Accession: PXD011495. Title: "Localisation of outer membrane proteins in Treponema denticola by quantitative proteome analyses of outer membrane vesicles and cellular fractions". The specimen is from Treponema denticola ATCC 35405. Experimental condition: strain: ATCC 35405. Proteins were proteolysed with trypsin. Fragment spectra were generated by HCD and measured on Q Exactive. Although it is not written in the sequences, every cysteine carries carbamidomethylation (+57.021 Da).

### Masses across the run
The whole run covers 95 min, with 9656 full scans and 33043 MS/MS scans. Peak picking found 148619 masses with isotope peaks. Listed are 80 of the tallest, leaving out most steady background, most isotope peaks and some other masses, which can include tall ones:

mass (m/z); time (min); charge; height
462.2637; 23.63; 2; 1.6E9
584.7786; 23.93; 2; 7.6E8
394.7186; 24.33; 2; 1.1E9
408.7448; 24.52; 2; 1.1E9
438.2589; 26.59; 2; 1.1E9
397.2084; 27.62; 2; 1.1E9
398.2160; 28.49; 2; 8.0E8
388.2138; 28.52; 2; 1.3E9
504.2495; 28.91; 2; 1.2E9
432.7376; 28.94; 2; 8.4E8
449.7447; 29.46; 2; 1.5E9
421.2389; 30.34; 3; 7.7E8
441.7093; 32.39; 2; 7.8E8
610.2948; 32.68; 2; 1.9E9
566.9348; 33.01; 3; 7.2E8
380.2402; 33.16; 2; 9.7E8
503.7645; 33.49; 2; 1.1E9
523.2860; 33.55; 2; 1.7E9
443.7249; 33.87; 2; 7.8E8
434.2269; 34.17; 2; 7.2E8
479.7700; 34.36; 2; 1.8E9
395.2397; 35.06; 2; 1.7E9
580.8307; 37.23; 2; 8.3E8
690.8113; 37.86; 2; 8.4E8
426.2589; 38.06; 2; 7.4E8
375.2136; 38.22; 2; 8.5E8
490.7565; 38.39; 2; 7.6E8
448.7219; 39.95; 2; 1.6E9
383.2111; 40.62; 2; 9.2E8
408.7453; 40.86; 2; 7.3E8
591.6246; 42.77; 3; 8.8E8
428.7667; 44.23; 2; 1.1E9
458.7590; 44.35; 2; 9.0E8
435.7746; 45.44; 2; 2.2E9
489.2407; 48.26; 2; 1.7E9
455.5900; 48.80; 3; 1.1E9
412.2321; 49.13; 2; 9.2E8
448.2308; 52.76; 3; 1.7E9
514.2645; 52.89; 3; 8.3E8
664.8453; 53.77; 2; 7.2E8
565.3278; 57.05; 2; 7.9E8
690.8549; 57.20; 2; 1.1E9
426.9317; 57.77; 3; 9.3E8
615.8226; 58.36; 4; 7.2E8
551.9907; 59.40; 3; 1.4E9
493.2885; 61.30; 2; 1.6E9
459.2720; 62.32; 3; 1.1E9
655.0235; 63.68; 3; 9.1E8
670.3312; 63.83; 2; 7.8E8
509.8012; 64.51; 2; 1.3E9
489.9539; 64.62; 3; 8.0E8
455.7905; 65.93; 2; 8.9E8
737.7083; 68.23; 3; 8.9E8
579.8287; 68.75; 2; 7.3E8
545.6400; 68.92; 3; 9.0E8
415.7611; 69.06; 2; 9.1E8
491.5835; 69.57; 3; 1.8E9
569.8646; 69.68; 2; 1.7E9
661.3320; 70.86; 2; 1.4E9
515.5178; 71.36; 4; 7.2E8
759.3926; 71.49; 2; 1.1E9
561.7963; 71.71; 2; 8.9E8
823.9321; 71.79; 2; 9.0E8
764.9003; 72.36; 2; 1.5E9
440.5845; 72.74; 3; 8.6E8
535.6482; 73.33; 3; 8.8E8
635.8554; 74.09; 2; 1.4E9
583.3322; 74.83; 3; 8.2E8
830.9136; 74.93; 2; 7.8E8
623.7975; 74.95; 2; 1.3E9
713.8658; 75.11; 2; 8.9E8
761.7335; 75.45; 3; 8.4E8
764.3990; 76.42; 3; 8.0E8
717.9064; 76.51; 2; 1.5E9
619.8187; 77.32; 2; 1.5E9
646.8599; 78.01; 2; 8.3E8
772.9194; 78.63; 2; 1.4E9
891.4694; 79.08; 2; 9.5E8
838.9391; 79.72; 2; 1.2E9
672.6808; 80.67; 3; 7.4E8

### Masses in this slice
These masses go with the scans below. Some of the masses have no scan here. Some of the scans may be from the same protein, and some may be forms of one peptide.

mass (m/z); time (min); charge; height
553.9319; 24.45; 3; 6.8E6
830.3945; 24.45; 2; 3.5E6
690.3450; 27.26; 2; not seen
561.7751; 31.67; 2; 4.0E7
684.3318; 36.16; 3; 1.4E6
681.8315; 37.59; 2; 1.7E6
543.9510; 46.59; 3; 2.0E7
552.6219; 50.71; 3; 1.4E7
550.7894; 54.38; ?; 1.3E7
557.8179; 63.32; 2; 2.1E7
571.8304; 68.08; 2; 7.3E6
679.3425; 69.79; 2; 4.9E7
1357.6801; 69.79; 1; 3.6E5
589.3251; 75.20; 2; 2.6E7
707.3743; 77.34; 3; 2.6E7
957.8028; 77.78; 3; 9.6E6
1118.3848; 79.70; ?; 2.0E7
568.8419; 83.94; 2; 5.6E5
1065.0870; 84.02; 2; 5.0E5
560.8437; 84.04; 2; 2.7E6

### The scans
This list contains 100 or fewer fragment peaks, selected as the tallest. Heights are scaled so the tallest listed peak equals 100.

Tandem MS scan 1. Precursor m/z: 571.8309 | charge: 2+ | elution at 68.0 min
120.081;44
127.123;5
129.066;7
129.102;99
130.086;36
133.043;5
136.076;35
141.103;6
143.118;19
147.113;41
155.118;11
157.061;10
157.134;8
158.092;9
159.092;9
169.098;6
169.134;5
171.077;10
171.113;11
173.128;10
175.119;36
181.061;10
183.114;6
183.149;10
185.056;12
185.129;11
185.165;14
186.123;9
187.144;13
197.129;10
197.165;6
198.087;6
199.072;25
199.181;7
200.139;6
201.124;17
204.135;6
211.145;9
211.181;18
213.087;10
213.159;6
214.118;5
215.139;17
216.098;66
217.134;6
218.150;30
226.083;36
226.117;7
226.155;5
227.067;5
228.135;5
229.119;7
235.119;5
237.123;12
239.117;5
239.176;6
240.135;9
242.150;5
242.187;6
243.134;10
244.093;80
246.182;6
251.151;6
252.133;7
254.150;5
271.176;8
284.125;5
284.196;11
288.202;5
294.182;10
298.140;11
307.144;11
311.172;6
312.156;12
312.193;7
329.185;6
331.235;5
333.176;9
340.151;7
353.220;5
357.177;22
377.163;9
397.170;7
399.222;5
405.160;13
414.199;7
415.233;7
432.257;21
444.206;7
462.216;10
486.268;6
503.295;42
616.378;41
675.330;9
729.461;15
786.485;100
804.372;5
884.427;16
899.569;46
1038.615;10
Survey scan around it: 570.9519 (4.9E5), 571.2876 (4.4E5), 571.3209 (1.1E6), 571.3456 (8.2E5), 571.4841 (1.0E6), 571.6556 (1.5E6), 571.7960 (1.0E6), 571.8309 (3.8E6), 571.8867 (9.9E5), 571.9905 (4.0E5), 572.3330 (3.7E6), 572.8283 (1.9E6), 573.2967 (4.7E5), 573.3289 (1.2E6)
Identified fragments:
| m/z | ion |
|---|---|
| 175.119 | y1 |
| 288.202 | y2 |
| 432.257 | y4 |
| 503.295 | y5 |
| 616.378 | y6 |
| 729.461 | y7 |
| 786.485 | y8 |
| 899.569 | y9 |
| 244.093 | b2 |
| 357.177 | b3 |
| 414.199 | b4 |
| 158.092 | y1-NH3 |
| 271.176 | y2-NH3 |
| 415.233 | y4-NH3 |
| 486.268 | y5-NH3 |
| 226.083 | b2-H2O |
| 227.067 | b2-NH3 |
| 340.151 | b3-NH3 |
| 397.170 | b4-NH3 |
| 216.098 | a2 |
| 329.185 | a3 |
| 242.150 | internal LAG |
| 284.196 | internal IGL |
Call: NEIGLLAGSIR - 0.99
From: VWFA domain-containing protein (TDE_2694, Q73J82)

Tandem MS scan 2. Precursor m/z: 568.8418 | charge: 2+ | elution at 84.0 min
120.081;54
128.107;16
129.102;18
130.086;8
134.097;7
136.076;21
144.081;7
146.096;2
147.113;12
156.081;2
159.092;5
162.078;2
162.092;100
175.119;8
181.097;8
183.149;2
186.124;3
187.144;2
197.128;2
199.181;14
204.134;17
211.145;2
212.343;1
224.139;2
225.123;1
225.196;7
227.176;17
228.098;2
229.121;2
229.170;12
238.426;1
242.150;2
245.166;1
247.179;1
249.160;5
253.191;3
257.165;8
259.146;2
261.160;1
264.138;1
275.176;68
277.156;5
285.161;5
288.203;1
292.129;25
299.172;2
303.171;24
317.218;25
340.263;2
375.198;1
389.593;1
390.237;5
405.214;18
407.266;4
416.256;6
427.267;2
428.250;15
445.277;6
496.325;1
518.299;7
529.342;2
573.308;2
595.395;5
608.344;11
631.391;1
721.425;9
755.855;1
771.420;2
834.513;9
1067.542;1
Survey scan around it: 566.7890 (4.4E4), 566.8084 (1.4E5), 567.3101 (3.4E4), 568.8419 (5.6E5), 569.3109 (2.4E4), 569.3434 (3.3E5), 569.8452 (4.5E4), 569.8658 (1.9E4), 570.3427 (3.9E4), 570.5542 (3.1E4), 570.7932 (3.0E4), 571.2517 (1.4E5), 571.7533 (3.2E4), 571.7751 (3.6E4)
Identified fragments:
| m/z | ion |
|---|---|
| 147.113 | y1 |
| 204.134 | y2 |
| 317.218 | y3 |
| 445.277 | y4 |
| 608.344 | y5 |
| 721.425 | y6 |
| 834.513 | y7 |
| 303.171 | b2 |
| 416.256 | b3 |
| 529.342 | b4 |
| 129.102 | y1-H2O |
| 130.086 | y1-NH3 |
| 186.124 | y2-H2O |
| 427.267 | y4-H2O |
| 428.250 | y4-NH3 |
| 285.161 | b2-H2O |
| 162.092 | a1 |
| 275.176 | a2 |
| 199.181 | internal LL-CO |
| 227.176 | internal LL |
| 242.150 | internal QL |
| 249.160 | internal LY-CO |
| 277.156 | internal LY |
| 292.129 | internal YQ |
| 299.172 | internal QLG |
| 340.263 | internal LLL |
| 390.237 | internal LLY |
| 405.214 | internal LYQ |
| 518.299 | internal LLYQ |
| 120.081 | immonium F |
| 136.076 | immonium Y |
Call: (ac)-FLLLYQLGK - 0.85
From: VWFA domain-containing protein (TDE_2694, Q73J82)

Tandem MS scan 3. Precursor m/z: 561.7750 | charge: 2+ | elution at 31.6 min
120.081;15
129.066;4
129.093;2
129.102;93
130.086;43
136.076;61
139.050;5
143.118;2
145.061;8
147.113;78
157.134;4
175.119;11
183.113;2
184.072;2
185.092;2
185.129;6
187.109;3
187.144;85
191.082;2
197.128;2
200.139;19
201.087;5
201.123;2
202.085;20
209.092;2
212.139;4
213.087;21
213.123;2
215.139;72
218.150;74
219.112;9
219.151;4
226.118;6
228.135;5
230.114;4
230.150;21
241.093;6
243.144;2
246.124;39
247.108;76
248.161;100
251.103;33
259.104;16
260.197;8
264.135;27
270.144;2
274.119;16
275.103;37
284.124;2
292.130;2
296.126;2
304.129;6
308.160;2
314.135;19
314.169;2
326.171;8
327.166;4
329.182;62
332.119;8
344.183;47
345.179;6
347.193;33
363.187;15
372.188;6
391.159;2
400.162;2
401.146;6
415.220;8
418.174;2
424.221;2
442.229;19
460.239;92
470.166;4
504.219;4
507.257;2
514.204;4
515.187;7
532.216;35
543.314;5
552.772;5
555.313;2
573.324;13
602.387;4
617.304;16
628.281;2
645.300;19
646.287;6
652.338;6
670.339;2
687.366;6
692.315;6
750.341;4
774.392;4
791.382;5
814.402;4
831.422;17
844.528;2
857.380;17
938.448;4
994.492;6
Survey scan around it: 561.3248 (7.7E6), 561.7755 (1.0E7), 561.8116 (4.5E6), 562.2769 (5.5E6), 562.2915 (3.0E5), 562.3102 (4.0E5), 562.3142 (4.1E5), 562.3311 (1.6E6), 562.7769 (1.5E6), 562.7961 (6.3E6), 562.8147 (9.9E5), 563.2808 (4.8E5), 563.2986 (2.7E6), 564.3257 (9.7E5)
Identified fragments:
| m/z | ion |
|---|---|
| 147.113 | y1 |
| 248.161 | y2 |
| 363.187 | y3 |
| 460.239 | y4 |
| 573.324 | y5 |
| 687.366 | y6 |
| 774.392 | y7 |
| 831.422 | y8 |
| 994.492 | y9 |
| 292.130 | b2 |
| 129.102 | y1-H2O |
| 130.086 | y1-NH3 |
| 230.150 | y2-H2O |
| 345.179 | y3-H2O |
| 442.229 | y4-H2O |
| 555.313 | y5-H2O |
| 670.339 | y6-NH3 |
| 274.119 | b2-H2O |
| 275.103 | b2-NH3 |
| 418.174 | b4-H2O |
| 532.216 | b5-H2O |
| 645.300 | b6-H2O |
| 646.287 | b6-NH3 |
| 857.380 | b8-H2O |
| 264.135 | a2 |
| 552.772 | prec-H2O++ |
| 145.061 | internal GS |
| 185.092 | internal PD-CO |
| 200.139 | internal NL-CO |
| 213.087 | internal PD |
| 228.135 | internal NL |
| 241.093 | internal GSN-H2O |
| 259.104 | internal GSN |
| 296.126 | internal PDT-H2O |
| 314.135 | internal PDT |
| 326.171 | internal LPD |
| 372.188 | internal GSNL |
| 136.076 | immonium Y |
Call: QYGSNLPDTK - 0.99
From: VWFA domain-containing protein (TDE_2694, Q73J82)

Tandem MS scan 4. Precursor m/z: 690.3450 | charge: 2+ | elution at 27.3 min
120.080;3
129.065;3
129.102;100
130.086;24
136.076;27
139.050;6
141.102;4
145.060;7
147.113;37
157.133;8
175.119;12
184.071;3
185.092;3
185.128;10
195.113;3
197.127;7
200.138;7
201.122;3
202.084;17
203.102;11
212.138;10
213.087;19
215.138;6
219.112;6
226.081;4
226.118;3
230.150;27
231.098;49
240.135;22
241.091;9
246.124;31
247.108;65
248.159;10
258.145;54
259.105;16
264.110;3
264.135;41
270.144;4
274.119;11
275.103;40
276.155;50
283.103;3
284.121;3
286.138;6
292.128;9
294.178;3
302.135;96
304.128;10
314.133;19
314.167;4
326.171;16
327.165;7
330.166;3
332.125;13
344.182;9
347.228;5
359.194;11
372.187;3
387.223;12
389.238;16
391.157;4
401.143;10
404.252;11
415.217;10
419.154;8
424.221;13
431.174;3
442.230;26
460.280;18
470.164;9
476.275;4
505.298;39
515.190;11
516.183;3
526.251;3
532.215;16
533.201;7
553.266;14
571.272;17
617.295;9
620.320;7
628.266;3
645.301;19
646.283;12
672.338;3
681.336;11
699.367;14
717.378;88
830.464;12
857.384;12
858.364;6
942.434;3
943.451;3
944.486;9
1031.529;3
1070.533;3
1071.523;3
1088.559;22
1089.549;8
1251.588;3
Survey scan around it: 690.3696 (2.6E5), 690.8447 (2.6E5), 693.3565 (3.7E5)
Compared with scan 3, this peptide measures about 257.14 Da heavier. Shared peaks include that scan's b2 and y1. Moved by the same mass: scan 3's y2 to 505.298 (y4 here), y3 to 620.320 (y5 here), y4 to 717.378 (y6 here), y5 to 830.464 (y7 here), y7 to 1031.529 (y9 here).
Identified fragments:
| m/z | ion |
|---|---|
| 147.113 | y1 |
| 276.155 | y2 |
| 404.252 | y3 |
| 505.298 | y4 |
| 620.320 | y5 |
| 717.378 | y6 |
| 359.194 | y6++ |
| 830.464 | y7 |
| 1031.529 | y9 |
| 1088.559 | y10 |
| 292.128 | b2 |
| 617.295 | b11++ |
| 129.102 | y1-H2O |
| 130.086 | y1-NH3 |
| 258.145 | y2-H2O |
| 387.223 | y3-NH3 |
| 699.367 | y6-H2O |
| 1070.533 | y10-H2O |
| 1071.523 | y10-NH3 |
| 274.119 | b2-H2O |
| 275.103 | b2-NH3 |
| 332.125 | b3-NH3 |
| 419.154 | b4-NH3 |
| 532.215 | b5-H2O |
| 533.201 | b5-NH3 |
| 645.301 | b6-H2O |
| 646.283 | b6-NH3 |
| 857.384 | b8-H2O |
| 858.364 | b8-NH3 |
| 264.135 | a2 |
| 681.336 | prec-H2O++ |
| 145.060 | internal GS |
| 184.071 | internal SN-H2O |
| 185.092 | internal PD-CO |
| 202.084 | internal SN |
| 212.138 | internal TK-H2O |
| 213.087 | internal PD |
| 230.150 | internal TK |
| 241.091 | internal GSN-H2O |
| 259.105 | internal GSN |
| 314.133 | internal PDT |
| 326.171 | internal LPD |
| 372.187 | internal GSNL |
| 442.230 | internal PDTK |
| 571.272 | internal PDTKE |
| 136.076 | immonium Y |
Call: QYGSNLPDTKEK - 0.99
From: VWFA domain-containing protein (TDE_2694, Q73J82)

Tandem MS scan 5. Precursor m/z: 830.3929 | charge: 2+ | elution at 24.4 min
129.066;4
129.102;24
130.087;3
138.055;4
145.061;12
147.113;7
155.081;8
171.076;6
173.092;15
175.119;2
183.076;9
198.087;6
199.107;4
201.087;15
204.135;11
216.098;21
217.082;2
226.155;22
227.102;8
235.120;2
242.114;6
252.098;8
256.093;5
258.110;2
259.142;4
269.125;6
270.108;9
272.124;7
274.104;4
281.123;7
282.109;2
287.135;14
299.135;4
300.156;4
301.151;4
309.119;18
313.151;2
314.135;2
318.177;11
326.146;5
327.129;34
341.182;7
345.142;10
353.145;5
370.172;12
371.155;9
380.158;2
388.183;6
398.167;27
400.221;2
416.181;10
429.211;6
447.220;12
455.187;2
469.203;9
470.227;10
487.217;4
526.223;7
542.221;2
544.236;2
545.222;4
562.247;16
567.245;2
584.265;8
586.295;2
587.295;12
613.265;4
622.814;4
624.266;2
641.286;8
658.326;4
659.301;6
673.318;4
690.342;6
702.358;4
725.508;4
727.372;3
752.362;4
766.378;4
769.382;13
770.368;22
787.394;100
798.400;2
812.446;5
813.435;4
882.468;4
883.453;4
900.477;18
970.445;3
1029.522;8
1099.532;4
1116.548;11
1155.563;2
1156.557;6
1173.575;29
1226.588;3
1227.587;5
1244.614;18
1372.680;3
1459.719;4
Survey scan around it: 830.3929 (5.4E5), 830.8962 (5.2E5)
Identified fragments:
| m/z | ion |
|---|---|
| 147.113 | y1 |
| 204.135 | y2 |
| 318.177 | y3 |
| 447.220 | y4 |
| 562.247 | y5 |
| 690.342 | y6 |
| 787.394 | y7 |
| 900.477 | y8 |
| 1029.522 | y9 |
| 1116.548 | y10 |
| 1173.575 | y11 |
| 587.295 | y11++ |
| 1244.614 | y12 |
| 622.814 | y12++ |
| 658.326 | y13++ |
| 1372.680 | y14 |
| 1459.719 | y15 |
| 201.087 | b2 |
| 345.142 | b4 |
| 416.181 | b5 |
| 487.217 | b6 |
| 544.236 | b7 |
| 970.445 | b11 |
| 129.102 | y1-H2O |
| 130.087 | y1-NH3 |
| 301.151 | y3-NH3 |
| 429.211 | y4-H2O |
| 545.222 | y5-NH3 |
| 673.318 | y6-NH3 |
| 769.382 | y7-H2O |
| 770.368 | y7-NH3 |
| 882.468 | y8-H2O |
| 883.453 | y8-NH3 |
| 1099.532 | y10-NH3 |
| 1155.563 | y11-H2O |
| 1156.557 | y11-NH3 |
| 1226.588 | y12-H2O |
| 1227.587 | y12-NH3 |
| 183.076 | b2-H2O |
| 270.108 | b3-H2O |
| 327.129 | b4-H2O |
| 398.167 | b5-H2O |
| 469.203 | b6-H2O |
| 526.223 | b7-H2O |
| 613.265 | b8-H2O |
| 173.092 | a2 |
| 388.183 | a5 |
| 129.066 | internal GA |
| 145.061 | internal SG |
| 198.087 | internal ASG-H2O |
| 216.098 | internal ASG |
| 217.082 | internal SE |
| 226.155 | internal PK |
| 256.093 | internal GSE-H2O |
| 274.104 | internal GSE |
| 287.135 | internal ASGA |
| 341.182 | internal PKD |
| 470.227 | internal PKDE |
| 584.265 | internal PKDEN |
| 641.286 | internal PKDENG |
Call: EASGAAGSELPKDENGK - 0.99
From: VWFA domain-containing protein (TDE_2694, Q73J82)

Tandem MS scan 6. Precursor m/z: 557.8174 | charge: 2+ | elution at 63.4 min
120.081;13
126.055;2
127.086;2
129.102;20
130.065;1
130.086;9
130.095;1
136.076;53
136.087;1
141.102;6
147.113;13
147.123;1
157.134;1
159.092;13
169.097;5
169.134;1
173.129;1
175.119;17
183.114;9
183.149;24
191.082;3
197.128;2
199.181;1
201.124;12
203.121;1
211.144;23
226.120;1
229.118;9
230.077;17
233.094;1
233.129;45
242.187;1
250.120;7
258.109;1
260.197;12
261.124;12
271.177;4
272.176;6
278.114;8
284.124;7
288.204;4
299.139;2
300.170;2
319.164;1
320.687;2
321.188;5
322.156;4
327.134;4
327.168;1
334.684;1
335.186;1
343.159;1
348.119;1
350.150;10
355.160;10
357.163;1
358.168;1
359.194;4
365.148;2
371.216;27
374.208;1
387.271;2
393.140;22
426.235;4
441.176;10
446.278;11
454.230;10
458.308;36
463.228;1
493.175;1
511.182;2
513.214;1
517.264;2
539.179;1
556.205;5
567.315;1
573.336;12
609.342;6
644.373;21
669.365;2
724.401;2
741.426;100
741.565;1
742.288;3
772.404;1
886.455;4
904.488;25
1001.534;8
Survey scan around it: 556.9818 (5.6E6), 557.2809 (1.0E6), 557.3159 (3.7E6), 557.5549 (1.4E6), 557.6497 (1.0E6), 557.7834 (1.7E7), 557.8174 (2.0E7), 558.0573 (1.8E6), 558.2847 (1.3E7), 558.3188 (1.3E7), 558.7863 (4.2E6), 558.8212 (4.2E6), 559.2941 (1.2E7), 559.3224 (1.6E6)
Identified fragments:
| m/z | ion |
|---|---|
| 175.119 | y1 |
| 288.204 | y2 |
| 387.271 | y3 |
| 458.308 | y4 |
| 573.336 | y5 |
| 644.373 | y6 |
| 741.426 | y7 |
| 371.216 | y7++ |
| 904.488 | y8 |
| 1001.534 | y9 |
| 211.144 | b2 |
| 374.208 | b3 |
| 271.177 | y2-NH3 |
| 724.401 | y7-NH3 |
| 183.149 | a2 |
| 141.102 | internal PA-CO |
| 169.097 | internal PA |
| 233.129 | internal PY-CO |
| 258.109 | internal ADA |
| 261.124 | internal PY |
| 284.124 | internal PAD |
| 355.160 | internal PADA |
| 454.230 | internal PADAV |
| 567.315 | internal PADAVI |
| 136.076 | immonium Y |
Call: LPYPADAVIR - 0.99
From: VWFA domain-containing protein (TDE_2694, Q73J82)

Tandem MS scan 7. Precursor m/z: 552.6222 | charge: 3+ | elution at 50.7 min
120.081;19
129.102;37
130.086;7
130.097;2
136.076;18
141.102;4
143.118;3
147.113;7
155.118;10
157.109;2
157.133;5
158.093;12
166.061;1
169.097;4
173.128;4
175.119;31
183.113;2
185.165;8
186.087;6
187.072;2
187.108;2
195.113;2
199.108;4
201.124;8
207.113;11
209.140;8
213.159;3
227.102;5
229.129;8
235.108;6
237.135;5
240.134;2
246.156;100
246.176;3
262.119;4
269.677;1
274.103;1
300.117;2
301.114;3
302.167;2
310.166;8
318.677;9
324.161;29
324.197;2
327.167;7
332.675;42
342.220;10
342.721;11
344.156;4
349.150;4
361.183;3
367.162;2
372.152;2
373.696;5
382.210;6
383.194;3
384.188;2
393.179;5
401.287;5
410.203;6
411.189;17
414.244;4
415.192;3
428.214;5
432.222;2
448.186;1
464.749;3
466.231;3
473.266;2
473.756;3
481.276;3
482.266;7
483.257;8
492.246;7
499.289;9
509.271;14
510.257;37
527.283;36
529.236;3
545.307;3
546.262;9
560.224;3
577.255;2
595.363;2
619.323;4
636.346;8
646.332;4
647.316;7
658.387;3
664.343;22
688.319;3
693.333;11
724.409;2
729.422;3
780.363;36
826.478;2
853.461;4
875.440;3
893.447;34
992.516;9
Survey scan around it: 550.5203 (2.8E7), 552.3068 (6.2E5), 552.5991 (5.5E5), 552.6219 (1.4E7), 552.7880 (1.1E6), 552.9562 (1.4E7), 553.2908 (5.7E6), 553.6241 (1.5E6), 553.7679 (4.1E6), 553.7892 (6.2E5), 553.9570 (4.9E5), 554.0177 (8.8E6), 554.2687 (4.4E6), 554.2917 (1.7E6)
Identified fragments:
| m/z | ion |
|---|---|
| 175.119 | y1 |
| 246.156 | y2 |
| 361.183 | y3 |
| 432.222 | y4 |
| 546.262 | y5 |
| 693.333 | y6 |
| 780.363 | y7 |
| 893.447 | y8 |
| 992.516 | y9 |
| 155.118 | b1 |
| 327.167 | b3 |
| 428.214 | b4 |
| 527.283 | b5 |
| 664.343 | b6 |
| 332.675 | b6++ |
| 382.210 | b7++ |
| 482.266 | b9++ |
| 157.109 | y1-H2O |
| 158.093 | y1-NH3 |
| 229.129 | y2-NH3 |
| 344.156 | y3-NH3 |
| 415.192 | y4-NH3 |
| 529.236 | y5-NH3 |
| 875.440 | y8-H2O |
| 195.113 | b2-NH3 |
| 410.203 | b4-H2O |
| 411.189 | b4-NH3 |
| 509.271 | b5-H2O |
| 510.257 | b5-NH3 |
| 646.332 | b6-H2O |
| 647.316 | b6-NH3 |
| 324.161 | b6-NH3++ |
| 373.696 | b7-NH3++ |
| 473.266 | b9-H2O++ |
| 473.756 | b9-NH3++ |
| 499.289 | a5 |
| 636.346 | a6 |
| 173.128 | internal TV-CO |
| 183.113 | internal TV-H2O |
| 185.165 | internal VL-CO |
| 186.087 | internal NA |
| 187.072 | internal AD |
| 201.124 | internal TV |
| 207.113 | internal SF-CO |
| 209.140 | internal VH-CO |
| 213.159 | internal VL |
| 235.108 | internal SF |
| 237.135 | internal VH |
| 262.119 | internal FN |
| 274.103 | internal GDT |
| 301.114 | internal NAD |
| 349.150 | internal SFN |
| 372.152 | internal NADA |
| 448.186 | internal FNAD |
| 120.081 | immonium F |
Call: (+26)-KGDTVHVLSFNADAR - 0.85
From: VWFA domain-containing protein (TDE_2694, Q73J82)

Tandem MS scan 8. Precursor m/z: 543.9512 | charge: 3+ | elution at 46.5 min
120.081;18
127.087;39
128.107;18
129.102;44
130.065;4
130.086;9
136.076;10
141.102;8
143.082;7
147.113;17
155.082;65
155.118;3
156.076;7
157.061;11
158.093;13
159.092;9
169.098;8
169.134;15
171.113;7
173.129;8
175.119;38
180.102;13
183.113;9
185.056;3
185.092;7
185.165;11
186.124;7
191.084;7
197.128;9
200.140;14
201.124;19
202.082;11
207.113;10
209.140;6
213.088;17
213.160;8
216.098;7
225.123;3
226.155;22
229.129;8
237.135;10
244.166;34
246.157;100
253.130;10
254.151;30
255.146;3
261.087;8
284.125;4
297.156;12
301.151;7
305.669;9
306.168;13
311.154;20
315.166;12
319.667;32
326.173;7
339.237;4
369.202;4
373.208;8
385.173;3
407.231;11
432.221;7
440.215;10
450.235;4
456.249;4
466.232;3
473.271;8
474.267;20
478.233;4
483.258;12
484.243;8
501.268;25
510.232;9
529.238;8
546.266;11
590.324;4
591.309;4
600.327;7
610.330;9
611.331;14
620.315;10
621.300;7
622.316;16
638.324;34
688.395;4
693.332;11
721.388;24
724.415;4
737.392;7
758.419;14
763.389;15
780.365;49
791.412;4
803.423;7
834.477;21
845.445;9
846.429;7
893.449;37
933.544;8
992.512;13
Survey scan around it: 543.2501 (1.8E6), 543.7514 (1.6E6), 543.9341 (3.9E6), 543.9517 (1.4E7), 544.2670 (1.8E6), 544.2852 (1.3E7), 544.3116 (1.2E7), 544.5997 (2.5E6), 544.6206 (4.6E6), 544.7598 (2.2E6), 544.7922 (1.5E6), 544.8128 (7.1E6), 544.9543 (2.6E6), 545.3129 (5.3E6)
Against scan 7, this peptide measures about 26.01 Da lighter. The peaks in common include that scan's y1, y2, y4, y5, y6, y7, y8 and y9. Moved by the same mass, divided by the ion's charge: scan 7's b3 to 301.151, b5 to 501.268, b6 to 638.324, b6++ to 319.667, b7++ to 369.202.
Identified fragments:
| m/z | ion |
|---|---|
| 175.119 | y1 |
| 246.157 | y2 |
| 432.221 | y4 |
| 546.266 | y5 |
| 693.332 | y6 |
| 780.365 | y7 |
| 893.449 | y8 |
| 992.512 | y9 |
| 186.124 | b2 |
| 301.151 | b3 |
| 501.268 | b5 |
| 638.324 | b6 |
| 319.667 | b6++ |
| 737.392 | b7 |
| 369.202 | b7++ |
| 158.093 | y1-NH3 |
| 229.129 | y2-NH3 |
| 529.238 | y5-NH3 |
| 169.098 | b2-NH3 |
| 284.125 | b3-NH3 |
| 385.173 | b4-NH3 |
| 483.258 | b5-H2O |
| 484.243 | b5-NH3 |
| 620.315 | b6-H2O |
| 621.300 | b6-NH3 |
| 311.154 | b6-NH3++ |
| 473.271 | a5 |
| 610.330 | a6 |
| 120.081 | immonium F |
Call: KGDTVHVLSFNADAR - 0.99
From: VWFA domain-containing protein (TDE_2694, Q73J82)

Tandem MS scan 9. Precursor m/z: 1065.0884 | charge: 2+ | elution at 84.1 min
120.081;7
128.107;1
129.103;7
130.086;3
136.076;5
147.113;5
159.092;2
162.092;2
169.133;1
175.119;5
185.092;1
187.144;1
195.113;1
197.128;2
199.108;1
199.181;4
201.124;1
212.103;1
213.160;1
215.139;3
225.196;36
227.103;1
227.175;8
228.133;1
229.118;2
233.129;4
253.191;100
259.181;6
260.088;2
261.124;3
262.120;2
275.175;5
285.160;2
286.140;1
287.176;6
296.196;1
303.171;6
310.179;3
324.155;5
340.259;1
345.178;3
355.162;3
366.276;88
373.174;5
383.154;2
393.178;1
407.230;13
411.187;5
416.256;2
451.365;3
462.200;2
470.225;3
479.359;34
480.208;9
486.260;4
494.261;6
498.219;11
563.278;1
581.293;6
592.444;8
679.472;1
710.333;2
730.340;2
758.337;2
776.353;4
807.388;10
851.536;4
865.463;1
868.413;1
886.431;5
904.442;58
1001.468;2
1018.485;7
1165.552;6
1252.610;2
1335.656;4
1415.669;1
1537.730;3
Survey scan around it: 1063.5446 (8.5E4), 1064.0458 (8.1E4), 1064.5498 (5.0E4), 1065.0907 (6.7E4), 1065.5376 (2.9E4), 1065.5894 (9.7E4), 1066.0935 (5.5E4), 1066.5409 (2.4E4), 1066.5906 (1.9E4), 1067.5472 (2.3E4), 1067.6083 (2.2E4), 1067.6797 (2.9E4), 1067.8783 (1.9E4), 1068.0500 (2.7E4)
Identified fragments:
| m/z | ion |
|---|---|
| 147.113 | y1 |
| 310.179 | y2 |
| 407.230 | y3 |
| 494.261 | y4 |
| 581.293 | y5 |
| 710.333 | y6 |
| 807.388 | y7 |
| 904.442 | y8 |
| 1018.485 | y9 |
| 1165.552 | y10 |
| 1335.656 | y12 |
| 1537.730 | y14 |
| 253.191 | b2 |
| 366.276 | b3 |
| 479.359 | b4 |
| 592.444 | b5 |
| 679.472 | b6 |
| 129.103 | y1-H2O |
| 130.086 | y1-NH3 |
| 563.278 | y5-H2O |
| 886.431 | y8-H2O |
| 225.196 | a2 |
| 451.365 | a4 |
| 185.092 | internal SP |
| 195.113 | internal PP |
| 199.108 | internal PE-CO |
| 199.181 | internal LI-CO |
| 201.124 | internal IS |
| 212.103 | internal NP |
| 227.103 | internal PE |
| 227.175 | internal LI |
| 233.129 | internal PY-CO |
| 260.088 | internal SDG |
| 261.124 | internal PY |
| 262.120 | internal FN |
| 286.140 | internal DGI |
| 324.155 | internal PPE |
| 340.259 | internal LII |
| 373.174 | internal ISDG |
| 411.187 | internal PPES |
| 498.219 | internal PPESS |
| 120.081 | immonium F |
| 136.076 | immonium Y |
Call: (+26)-ILIIISDGIFNPPESSPYK - 0.90
From: VWFA domain-containing protein (TDE_2694, Q73J82)

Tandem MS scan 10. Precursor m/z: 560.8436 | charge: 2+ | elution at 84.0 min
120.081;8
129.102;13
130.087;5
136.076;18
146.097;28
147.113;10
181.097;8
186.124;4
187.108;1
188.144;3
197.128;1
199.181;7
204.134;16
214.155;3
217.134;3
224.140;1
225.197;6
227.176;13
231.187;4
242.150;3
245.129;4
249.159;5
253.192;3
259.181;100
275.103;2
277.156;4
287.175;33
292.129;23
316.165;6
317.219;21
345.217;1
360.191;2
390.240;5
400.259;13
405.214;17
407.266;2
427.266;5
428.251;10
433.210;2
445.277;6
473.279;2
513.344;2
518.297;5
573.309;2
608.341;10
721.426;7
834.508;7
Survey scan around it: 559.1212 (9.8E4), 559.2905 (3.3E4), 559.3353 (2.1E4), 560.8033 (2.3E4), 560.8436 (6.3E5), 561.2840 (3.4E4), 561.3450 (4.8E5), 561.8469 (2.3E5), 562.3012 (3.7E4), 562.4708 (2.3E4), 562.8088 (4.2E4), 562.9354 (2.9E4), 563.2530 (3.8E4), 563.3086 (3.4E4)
Relative to scan 2, the neutral mass is about 16.00 Da lighter. The peaks in common include that scan's y1, y2, y3, y4, y5, y6 and y7. Moved by the same mass: scan 2's b2 to 287.175, b3 to 400.259, b4 to 513.344.
Identified fragments:
| m/z | ion |
|---|---|
| 147.113 | y1 |
| 204.134 | y2 |
| 317.219 | y3 |
| 445.277 | y4 |
| 608.341 | y5 |
| 721.426 | y6 |
| 834.508 | y7 |
| 287.175 | b2 |
| 400.259 | b3 |
| 513.344 | b4 |
| 129.102 | y1-H2O |
| 130.087 | y1-NH3 |
| 186.124 | y2-H2O |
| 187.108 | y2-NH3 |
| 427.266 | y4-H2O |
| 428.251 | y4-NH3 |
| 146.097 | a1 |
| 259.181 | a2 |
| 199.181 | internal LL-CO |
| 214.155 | internal QL-CO |
| 227.176 | internal LL |
| 242.150 | internal QL |
| 249.159 | internal LY-CO |
| 277.156 | internal LY |
| 292.129 | internal YQ |
| 390.240 | internal LLY |
| 405.214 | internal LYQ |
| 518.297 | internal LLYQ |
| 120.081 | immonium F |
| 136.076 | immonium Y |
Call: (+26)-FLLLYQLGK - 0.90
From: VWFA domain-containing protein (TDE_2694, Q73J82)

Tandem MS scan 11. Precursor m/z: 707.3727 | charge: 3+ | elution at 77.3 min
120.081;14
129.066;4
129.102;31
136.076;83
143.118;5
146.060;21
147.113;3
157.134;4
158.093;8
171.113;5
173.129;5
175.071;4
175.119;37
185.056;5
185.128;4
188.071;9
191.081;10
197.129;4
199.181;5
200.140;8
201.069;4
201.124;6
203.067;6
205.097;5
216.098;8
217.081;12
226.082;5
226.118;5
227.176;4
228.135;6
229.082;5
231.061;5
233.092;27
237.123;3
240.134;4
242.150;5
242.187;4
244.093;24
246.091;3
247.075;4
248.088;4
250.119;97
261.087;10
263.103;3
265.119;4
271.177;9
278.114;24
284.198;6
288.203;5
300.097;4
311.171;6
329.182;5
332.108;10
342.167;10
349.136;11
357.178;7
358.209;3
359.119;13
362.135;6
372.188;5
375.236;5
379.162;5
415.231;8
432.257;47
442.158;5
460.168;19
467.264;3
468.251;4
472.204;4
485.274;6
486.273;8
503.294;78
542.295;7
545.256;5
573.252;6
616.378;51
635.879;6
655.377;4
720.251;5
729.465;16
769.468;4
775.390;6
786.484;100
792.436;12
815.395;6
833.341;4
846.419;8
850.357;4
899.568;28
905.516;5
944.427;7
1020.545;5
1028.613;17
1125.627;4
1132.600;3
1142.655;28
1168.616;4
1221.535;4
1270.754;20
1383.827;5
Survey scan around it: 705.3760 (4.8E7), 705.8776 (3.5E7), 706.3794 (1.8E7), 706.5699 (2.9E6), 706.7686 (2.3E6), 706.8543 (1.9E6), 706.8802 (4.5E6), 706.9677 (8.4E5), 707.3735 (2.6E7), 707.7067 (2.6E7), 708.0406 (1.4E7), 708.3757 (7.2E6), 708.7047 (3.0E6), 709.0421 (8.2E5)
Relative to scan 1, the neutral mass is about 977.45 Da heavier. The peaks in common include that scan's y1, y2, y4, y5, y6, y7, y8 and y9. Shifted by that mass: scan 1's b2 to 1221.535 (b10 here).
Identified fragments:
| m/z | ion |
|---|---|
| 175.119 | y1 |
| 288.203 | y2 |
| 375.236 | y3 |
| 432.257 | y4 |
| 503.294 | y5 |
| 616.378 | y6 |
| 729.465 | y7 |
| 786.484 | y8 |
| 899.568 | y9 |
| 1028.613 | y10 |
| 1142.655 | y11 |
| 1270.754 | y12 |
| 635.879 | y12++ |
| 1383.827 | y13 |
| 278.114 | b2 |
| 379.162 | b3 |
| 850.357 | b7 |
| 1221.535 | b10 |
| 158.093 | y1-NH3 |
| 271.177 | y2-NH3 |
| 358.209 | y3-NH3 |
| 415.231 | y4-NH3 |
| 486.273 | y5-NH3 |
| 1125.627 | y11-NH3 |
| 261.087 | b2-NH3 |
| 362.135 | b3-NH3 |
| 720.251 | b6-NH3 |
| 250.119 | a2 |
| 129.066 | internal AG |
| 143.118 | internal IG-CO |
| 157.134 | internal LA-CO |
| 171.113 | internal IG |
| 173.129 | internal SI-CO |
| 185.128 | internal LA |
| 199.181 | internal LL-CO |
| 201.124 | internal SI |
| 203.067 | internal DD-CO |
| 216.098 | internal AGS |
| 217.081 | internal TD |
| 227.176 | internal LL |
| 231.061 | internal DD |
| 237.123 | internal YT-CO |
| 242.150 | internal QI |
| 242.187 | internal IK |
| 244.093 | internal DQ |
| 265.119 | internal YT |
| 284.198 | internal IGL |
| 329.182 | internal LAGS |
| 332.108 | internal TDD |
| 357.178 | internal DQI |
| 359.119 | internal DDQ |
| 372.188 | internal KNE |
| 460.168 | internal TDDQ |
| 472.204 | internal DDQI |
| 485.274 | internal DQIK |
| 136.076 | immonium Y |
Call: NYTDDQIKNEIGLLAGSIR - 0.99
From: VWFA domain-containing protein (TDE_2694, Q73J82)

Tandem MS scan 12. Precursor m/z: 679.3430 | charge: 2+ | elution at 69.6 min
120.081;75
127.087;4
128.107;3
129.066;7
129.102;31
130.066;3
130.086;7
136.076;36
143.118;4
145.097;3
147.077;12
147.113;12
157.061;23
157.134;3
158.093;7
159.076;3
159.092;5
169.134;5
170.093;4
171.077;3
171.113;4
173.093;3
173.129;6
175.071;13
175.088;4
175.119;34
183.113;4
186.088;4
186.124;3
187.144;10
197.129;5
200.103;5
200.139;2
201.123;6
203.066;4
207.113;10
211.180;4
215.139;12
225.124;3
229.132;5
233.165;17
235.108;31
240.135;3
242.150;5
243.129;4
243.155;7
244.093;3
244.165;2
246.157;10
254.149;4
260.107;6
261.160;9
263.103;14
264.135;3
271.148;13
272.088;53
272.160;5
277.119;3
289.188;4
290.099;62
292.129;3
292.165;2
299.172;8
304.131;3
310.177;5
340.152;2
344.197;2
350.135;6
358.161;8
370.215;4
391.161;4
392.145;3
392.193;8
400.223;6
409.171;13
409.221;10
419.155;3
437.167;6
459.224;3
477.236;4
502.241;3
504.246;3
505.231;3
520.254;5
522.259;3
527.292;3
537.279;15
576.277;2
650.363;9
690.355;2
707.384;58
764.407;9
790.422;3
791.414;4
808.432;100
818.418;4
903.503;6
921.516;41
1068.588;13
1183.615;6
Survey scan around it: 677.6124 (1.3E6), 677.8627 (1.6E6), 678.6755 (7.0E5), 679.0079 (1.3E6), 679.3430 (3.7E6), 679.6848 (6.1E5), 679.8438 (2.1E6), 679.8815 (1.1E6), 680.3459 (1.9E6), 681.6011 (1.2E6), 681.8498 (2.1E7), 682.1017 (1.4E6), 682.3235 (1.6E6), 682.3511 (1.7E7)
Identified fragments:
| m/z | ion |
|---|---|
| 175.119 | y1 |
| 246.157 | y2 |
| 409.221 | y3 |
| 537.279 | y4 |
| 650.363 | y5 |
| 707.384 | y6 |
| 808.432 | y7 |
| 921.516 | y8 |
| 1068.588 | y9 |
| 1183.615 | y10 |
| 175.071 | b2 |
| 290.099 | b3 |
| 437.167 | b4 |
| 158.093 | y1-NH3 |
| 229.132 | y2-NH3 |
| 392.193 | y3-NH3 |
| 520.254 | y4-NH3 |
| 690.355 | y6-NH3 |
| 790.422 | y7-H2O |
| 791.414 | y7-NH3 |
| 903.503 | y8-H2O |
| 157.061 | b2-H2O |
| 272.088 | b3-H2O |
| 419.155 | b4-H2O |
| 147.077 | a2 |
| 409.171 | a4 |
| 143.118 | internal GL-CO |
| 159.076 | internal TG |
| 171.113 | internal GL |
| 187.144 | internal LT-CO |
| 197.129 | internal LT-H2O |
| 203.066 | internal SD |
| 207.113 | internal YA-CO |
| 215.139 | internal LT |
| 233.165 | internal FL-CO |
| 235.108 | internal YA |
| 242.150 | internal LQ |
| 254.149 | internal LTG-H2O |
| 261.160 | internal FL |
| 263.103 | internal DF |
| 264.135 | internal QY-CO |
| 272.160 | internal LTG |
| 292.129 | internal QY |
| 299.172 | internal GLQ |
| 350.135 | internal SDF |
| 400.223 | internal TGLQ |
| 477.236 | internal DFLT |
| 120.081 | immonium F |
| 136.076 | immonium Y |
Call: SSDFLTGLQYAR - 0.99
From: VWFA domain-containing protein (TDE_2694, Q73J82)

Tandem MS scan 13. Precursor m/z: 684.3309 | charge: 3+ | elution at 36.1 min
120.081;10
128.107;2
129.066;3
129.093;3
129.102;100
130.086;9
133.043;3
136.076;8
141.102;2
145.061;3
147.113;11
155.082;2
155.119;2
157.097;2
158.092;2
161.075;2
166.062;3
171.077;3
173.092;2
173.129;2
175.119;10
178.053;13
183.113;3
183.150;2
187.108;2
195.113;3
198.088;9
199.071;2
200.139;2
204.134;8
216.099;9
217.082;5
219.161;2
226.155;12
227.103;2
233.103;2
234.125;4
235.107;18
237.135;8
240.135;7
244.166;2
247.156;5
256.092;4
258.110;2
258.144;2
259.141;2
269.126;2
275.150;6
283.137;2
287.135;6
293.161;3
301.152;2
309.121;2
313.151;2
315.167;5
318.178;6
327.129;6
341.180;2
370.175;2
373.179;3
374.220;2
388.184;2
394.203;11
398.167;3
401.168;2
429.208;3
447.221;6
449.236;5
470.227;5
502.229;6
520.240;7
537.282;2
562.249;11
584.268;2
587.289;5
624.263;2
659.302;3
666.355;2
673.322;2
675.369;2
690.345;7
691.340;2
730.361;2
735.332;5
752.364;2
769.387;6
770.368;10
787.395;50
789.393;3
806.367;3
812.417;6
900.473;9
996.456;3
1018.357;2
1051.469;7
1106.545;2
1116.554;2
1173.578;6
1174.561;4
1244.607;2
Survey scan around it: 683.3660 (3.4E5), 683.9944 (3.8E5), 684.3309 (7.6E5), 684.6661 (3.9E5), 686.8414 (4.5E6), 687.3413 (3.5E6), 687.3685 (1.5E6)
Identified fragments:
| m/z | ion |
|---|---|
| 147.113 | y1 |
| 204.134 | y2 |
| 318.178 | y3 |
| 447.221 | y4 |
| 562.249 | y5 |
| 690.345 | y6 |
| 787.395 | y7 |
| 394.203 | y7++ |
| 900.473 | y8 |
| 1116.554 | y10 |
| 1173.578 | y11 |
| 587.289 | y11++ |
| 1244.607 | y12 |
| 730.361 | y15++ |
| 520.240 | b4 |
| 735.332 | b7 |
| 806.367 | b8 |
| 129.102 | y1-H2O |
| 130.086 | y1-NH3 |
| 187.108 | y2-NH3 |
| 301.152 | y3-NH3 |
| 429.208 | y4-H2O |
| 673.322 | y6-NH3 |
| 769.387 | y7-H2O |
| 770.368 | y7-NH3 |
| 502.229 | b4-H2O |
| 287.135 | b5-H2O++ |
| 235.107 | a2 |
| 198.088 | internal ASG-H2O |
| 216.099 | internal ASG |
| 341.180 | internal PKD |
| 470.227 | internal PKDE |
| 584.268 | internal PKDEN |
| 120.081 | immonium F |
Call: DFKEASGAAGSELPKDENGK selected as M+1 - 0.99
From: VWFA domain-containing protein (TDE_2694, Q73J82)

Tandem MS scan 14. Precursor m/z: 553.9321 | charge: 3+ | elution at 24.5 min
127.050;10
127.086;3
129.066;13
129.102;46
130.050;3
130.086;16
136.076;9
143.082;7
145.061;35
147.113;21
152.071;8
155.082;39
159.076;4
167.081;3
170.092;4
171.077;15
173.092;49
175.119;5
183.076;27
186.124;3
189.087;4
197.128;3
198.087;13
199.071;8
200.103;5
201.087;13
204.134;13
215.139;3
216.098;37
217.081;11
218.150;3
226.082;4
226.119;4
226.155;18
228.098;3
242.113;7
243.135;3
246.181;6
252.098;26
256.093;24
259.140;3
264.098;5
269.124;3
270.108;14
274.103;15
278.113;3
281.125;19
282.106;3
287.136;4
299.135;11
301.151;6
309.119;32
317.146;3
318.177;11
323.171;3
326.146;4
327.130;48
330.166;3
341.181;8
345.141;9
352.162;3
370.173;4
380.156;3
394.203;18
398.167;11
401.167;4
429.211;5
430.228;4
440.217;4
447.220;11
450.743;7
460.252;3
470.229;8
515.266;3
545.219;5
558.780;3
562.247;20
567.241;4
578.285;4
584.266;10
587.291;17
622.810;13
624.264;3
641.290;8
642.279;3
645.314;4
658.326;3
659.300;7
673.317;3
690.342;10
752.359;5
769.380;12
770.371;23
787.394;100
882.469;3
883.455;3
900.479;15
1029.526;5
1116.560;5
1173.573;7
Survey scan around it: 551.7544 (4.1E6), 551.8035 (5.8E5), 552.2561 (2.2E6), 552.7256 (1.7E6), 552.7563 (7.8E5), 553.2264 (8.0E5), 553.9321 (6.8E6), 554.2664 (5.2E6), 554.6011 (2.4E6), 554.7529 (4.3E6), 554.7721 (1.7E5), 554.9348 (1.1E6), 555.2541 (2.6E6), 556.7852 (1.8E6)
The same neutral mass as scan 5, in a different charge state and at about the same time. Shared peaks include that scan's y7, y8, y9, y10, y11, y11++, y12++ and y13++.
Identified fragments:
| m/z | ion |
|---|---|
| 147.113 | y1 |
| 204.134 | y2 |
| 318.177 | y3 |
| 447.220 | y4 |
| 562.247 | y5 |
| 690.342 | y6 |
| 787.394 | y7 |
| 394.203 | y7++ |
| 900.479 | y8 |
| 450.743 | y8++ |
| 1029.526 | y9 |
| 515.266 | y9++ |
| 1116.560 | y10 |
| 558.780 | y10++ |
| 1173.573 | y11 |
| 587.291 | y11++ |
| 622.810 | y12++ |
| 658.326 | y13++ |
| 201.087 | b2 |
| 345.141 | b4 |
| 129.102 | y1-H2O |
| 130.086 | y1-NH3 |
| 186.124 | y2-H2O |
| 301.151 | y3-NH3 |
| 429.211 | y4-H2O |
| 545.219 | y5-NH3 |
| 673.317 | y6-NH3 |
| 769.380 | y7-H2O |
| 770.371 | y7-NH3 |
| 882.469 | y8-H2O |
| 883.455 | y8-NH3 |
| 578.285 | y11-H2O++ |
| 183.076 | b2-H2O |
| 270.108 | b3-H2O |
| 327.130 | b4-H2O |
| 398.167 | b5-H2O |
| 173.092 | a2 |
| 317.146 | a4 |
| 127.050 | internal SG-H2O |
| 129.066 | internal GA |
| 143.082 | internal AA |
| 145.061 | internal SG |
| 159.076 | internal AS |
| 189.087 | internal SE-CO |
| 198.087 | internal ASG-H2O |
| 199.071 | internal SE-H2O |
| 200.103 | internal GAA |
| 215.139 | internal EL-CO |
| 216.098 | internal ASG |
| 217.081 | internal SE |
| 226.155 | internal PK |
| 243.135 | internal EL |
| 256.093 | internal GSE-H2O |
| 274.103 | internal GSE |
| 287.136 | internal ASGA |
| 330.166 | internal SEL |
| 341.181 | internal PKD |
| 584.266 | internal PKDEN |
| 641.290 | internal PKDENG |
Call: EASGAAGSELPKDENGK - 0.99
From: VWFA domain-containing protein (TDE_2694, Q73J82)

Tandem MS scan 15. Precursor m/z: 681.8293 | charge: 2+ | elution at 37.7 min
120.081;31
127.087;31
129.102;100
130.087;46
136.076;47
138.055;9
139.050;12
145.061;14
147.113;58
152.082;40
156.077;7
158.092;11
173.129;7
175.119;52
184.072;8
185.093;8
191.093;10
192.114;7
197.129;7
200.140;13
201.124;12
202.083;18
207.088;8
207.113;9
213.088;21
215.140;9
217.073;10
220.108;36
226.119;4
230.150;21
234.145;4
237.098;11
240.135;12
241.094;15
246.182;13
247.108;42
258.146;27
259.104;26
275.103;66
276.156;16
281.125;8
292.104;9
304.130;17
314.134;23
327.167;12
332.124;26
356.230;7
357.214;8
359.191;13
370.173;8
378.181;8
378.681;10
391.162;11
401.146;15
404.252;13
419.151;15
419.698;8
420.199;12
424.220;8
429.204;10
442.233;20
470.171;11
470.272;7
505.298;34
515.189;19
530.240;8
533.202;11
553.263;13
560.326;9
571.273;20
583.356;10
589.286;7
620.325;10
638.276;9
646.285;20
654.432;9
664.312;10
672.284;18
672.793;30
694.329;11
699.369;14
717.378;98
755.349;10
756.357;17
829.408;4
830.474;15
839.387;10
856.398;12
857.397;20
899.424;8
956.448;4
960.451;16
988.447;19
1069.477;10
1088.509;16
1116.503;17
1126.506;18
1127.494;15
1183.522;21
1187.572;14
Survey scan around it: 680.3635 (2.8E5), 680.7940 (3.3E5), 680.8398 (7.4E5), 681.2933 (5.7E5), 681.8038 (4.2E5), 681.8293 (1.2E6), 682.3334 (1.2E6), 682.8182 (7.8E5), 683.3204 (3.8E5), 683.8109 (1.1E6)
Compared with scan 4, this peptide measures about 17.03 Da lighter. Shared peaks include that scan's y1, y2, y3, y4, y5, y6, y6++ and y7. Shifted by that mass: that scan's b2 to 275.103.
Identified fragments:
| m/z | ion |
|---|---|
| 147.113 | y1 |
| 276.156 | y2 |
| 404.252 | y3 |
| 505.298 | y4 |
| 620.325 | y5 |
| 717.378 | y6 |
| 359.191 | y6++ |
| 830.474 | y7 |
| 275.103 | b2 |
| 332.124 | b3 |
| 419.151 | b4 |
| 533.202 | b5 |
| 646.285 | b6 |
| 129.102 | y1-H2O |
| 130.087 | y1-NH3 |
| 258.146 | y2-H2O |
| 699.369 | y6-H2O |
| 401.146 | b4-H2O |
| 515.189 | b5-H2O |
| 247.108 | a2 |
| 304.130 | a3 |
| 391.162 | a4 |
| 241.094 | internal GSN-H2O |
| 259.104 | internal GSN |
| 314.134 | internal PDT |
| 442.233 | internal PDTK |
| 571.273 | internal PDTKE |
| 136.076 | immonium Y |
Call: (pyro)-QYGSNLPDTKEK - 0.99
From: VWFA domain-containing protein (TDE_2694, Q73J82)

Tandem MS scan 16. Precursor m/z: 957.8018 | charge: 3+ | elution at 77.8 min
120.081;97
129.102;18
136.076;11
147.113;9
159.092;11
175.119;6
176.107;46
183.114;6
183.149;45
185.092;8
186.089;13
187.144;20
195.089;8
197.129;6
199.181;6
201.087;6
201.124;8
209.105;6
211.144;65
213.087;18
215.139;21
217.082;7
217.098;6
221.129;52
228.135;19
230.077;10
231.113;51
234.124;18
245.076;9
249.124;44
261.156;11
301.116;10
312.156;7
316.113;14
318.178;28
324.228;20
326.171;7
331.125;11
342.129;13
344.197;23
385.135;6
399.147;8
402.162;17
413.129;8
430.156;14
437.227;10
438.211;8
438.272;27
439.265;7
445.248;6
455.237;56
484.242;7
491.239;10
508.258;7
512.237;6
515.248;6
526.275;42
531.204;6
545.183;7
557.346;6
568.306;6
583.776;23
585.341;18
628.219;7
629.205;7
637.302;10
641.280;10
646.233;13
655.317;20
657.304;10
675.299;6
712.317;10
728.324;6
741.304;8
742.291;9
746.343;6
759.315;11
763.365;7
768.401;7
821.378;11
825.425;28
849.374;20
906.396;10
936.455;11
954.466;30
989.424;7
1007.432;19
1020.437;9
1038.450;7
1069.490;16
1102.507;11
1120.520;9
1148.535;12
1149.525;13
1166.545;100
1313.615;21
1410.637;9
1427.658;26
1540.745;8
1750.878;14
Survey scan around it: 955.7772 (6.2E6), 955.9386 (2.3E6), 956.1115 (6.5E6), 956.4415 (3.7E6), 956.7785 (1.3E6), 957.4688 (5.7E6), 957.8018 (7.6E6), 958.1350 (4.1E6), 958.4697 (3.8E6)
Identified fragments:
| m/z | ion |
|---|---|
| 147.113 | y1 |
| 261.156 | y2 |
| 318.178 | y3 |
| 455.237 | y4 |
| 526.275 | y5 |
| 655.317 | y6 |
| 768.401 | y7 |
| 825.425 | y8 |
| 954.466 | y9 |
| 1069.490 | y10 |
| 1166.545 | y11 |
| 583.776 | y11++ |
| 1313.615 | y12 |
| 1427.658 | y13 |
| 1540.745 | y14 |
| 1750.878 | y16 |
| 249.124 | b2 |
| 763.365 | b7 |
| 1007.432 | b9 |
| 1120.520 | b10 |
| 129.102 | y1-H2O |
| 437.227 | y4-H2O |
| 438.211 | y4-NH3 |
| 637.302 | y6-H2O |
| 936.455 | y9-H2O |
| 1148.535 | y11-H2O |
| 1149.525 | y11-NH3 |
| 1410.637 | y13-NH3 |
| 231.113 | b2-H2O |
| 344.197 | b3-H2O |
| 445.248 | b4-H2O |
| 675.299 | b6-NH3 |
| 746.343 | b7-NH3 |
| 989.424 | b9-H2O |
| 1102.507 | b10-H2O |
| 221.129 | a2 |
| 183.149 | internal LP-CO |
| 185.092 | internal PD-CO |
| 186.089 | internal NA |
| 187.144 | internal TI-CO |
| 195.089 | internal HG |
| 197.129 | internal TI-H2O |
| 201.087 | internal AE |
| 209.105 | internal AH |
| 211.144 | internal LP |
| 213.087 | internal PD |
| 215.139 | internal TI |
| 217.082 | internal TD |
| 228.135 | internal IN |
| 230.077 | internal DN |
| 245.076 | internal ED |
| 301.116 | internal DNA |
| 316.113 | internal AED |
| 324.228 | internal LPL |
| 326.171 | internal DLP |
| 331.125 | internal TDN |
| 342.129 | internal PDE |
| 402.162 | internal TDNA |
| 430.156 | internal DNAE |
| 438.272 | internal PLIN |
| 512.237 | internal PDEGL |
| 585.341 | internal PLINF |
| 641.280 | internal PDEGLE |
| 120.081 | immonium F |
Call: FTITDNAEDLPLINFPDEGLEAHGNK selected as M+1 - 0.99
From: VWFA domain-containing protein (TDE_2694, Q73J82)

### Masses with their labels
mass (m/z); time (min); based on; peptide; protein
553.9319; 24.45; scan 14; EASGAAGSELPKDENGK; VWFA domain-containing protein (Q73J82)
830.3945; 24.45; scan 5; EASGAAGSELPKDENGK; VWFA domain-containing protein (Q73J82)
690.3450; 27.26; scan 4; QYGSNLPDTKEK; VWFA domain-containing protein (Q73J82)
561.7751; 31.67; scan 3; QYGSNLPDTK; VWFA domain-containing protein (Q73J82)
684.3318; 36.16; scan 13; DFKEASGAAGSELPKDENGK selected as M+1; VWFA domain-containing protein (Q73J82)
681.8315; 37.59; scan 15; (pyro)-QYGSNLPDTKEK; VWFA domain-containing protein (Q73J82)
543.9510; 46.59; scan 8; KGDTVHVLSFNADAR; VWFA domain-containing protein (Q73J82)
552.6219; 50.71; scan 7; (+26)-KGDTVHVLSFNADAR; VWFA domain-containing protein (Q73J82)
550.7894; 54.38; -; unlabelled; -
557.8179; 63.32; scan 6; LPYPADAVIR; VWFA domain-containing protein (Q73J82)
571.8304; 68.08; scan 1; NEIGLLAGSIR; VWFA domain-containing protein (Q73J82)
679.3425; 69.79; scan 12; SSDFLTGLQYAR; VWFA domain-containing protein (Q73J82)
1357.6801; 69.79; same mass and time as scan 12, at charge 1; SSDFLTGLQYAR; VWFA domain-containing protein (Q73J82)
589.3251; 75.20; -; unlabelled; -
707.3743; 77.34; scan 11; NYTDDQIKNEIGLLAGSIR; VWFA domain-containing protein (Q73J82)
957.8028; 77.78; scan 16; FTITDNAEDLPLINFPDEGLEAHGNK selected as M+1; VWFA domain-containing protein (Q73J82)
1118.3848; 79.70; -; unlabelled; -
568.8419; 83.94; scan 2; (ac)-FLLLYQLGK; VWFA domain-containing protein (Q73J82)
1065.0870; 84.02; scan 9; (+26)-ILIIISDGIFNPPESSPYK; VWFA domain-containing protein (Q73J82)
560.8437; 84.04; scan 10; (+26)-FLLLYQLGK; VWFA domain-containing protein (Q73J82)

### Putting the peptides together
- Scans 1, 2, 3, 4, 5, 6, 7, 8, 9, 10, 11, 12, 13, 14, 15 and 16: 12 peptides of VWFA domain-containing protein (TDE_2694, Q73J82). These scans cover residues 62-76, 96-166, 177-186 and 325-370 of its 740 residues.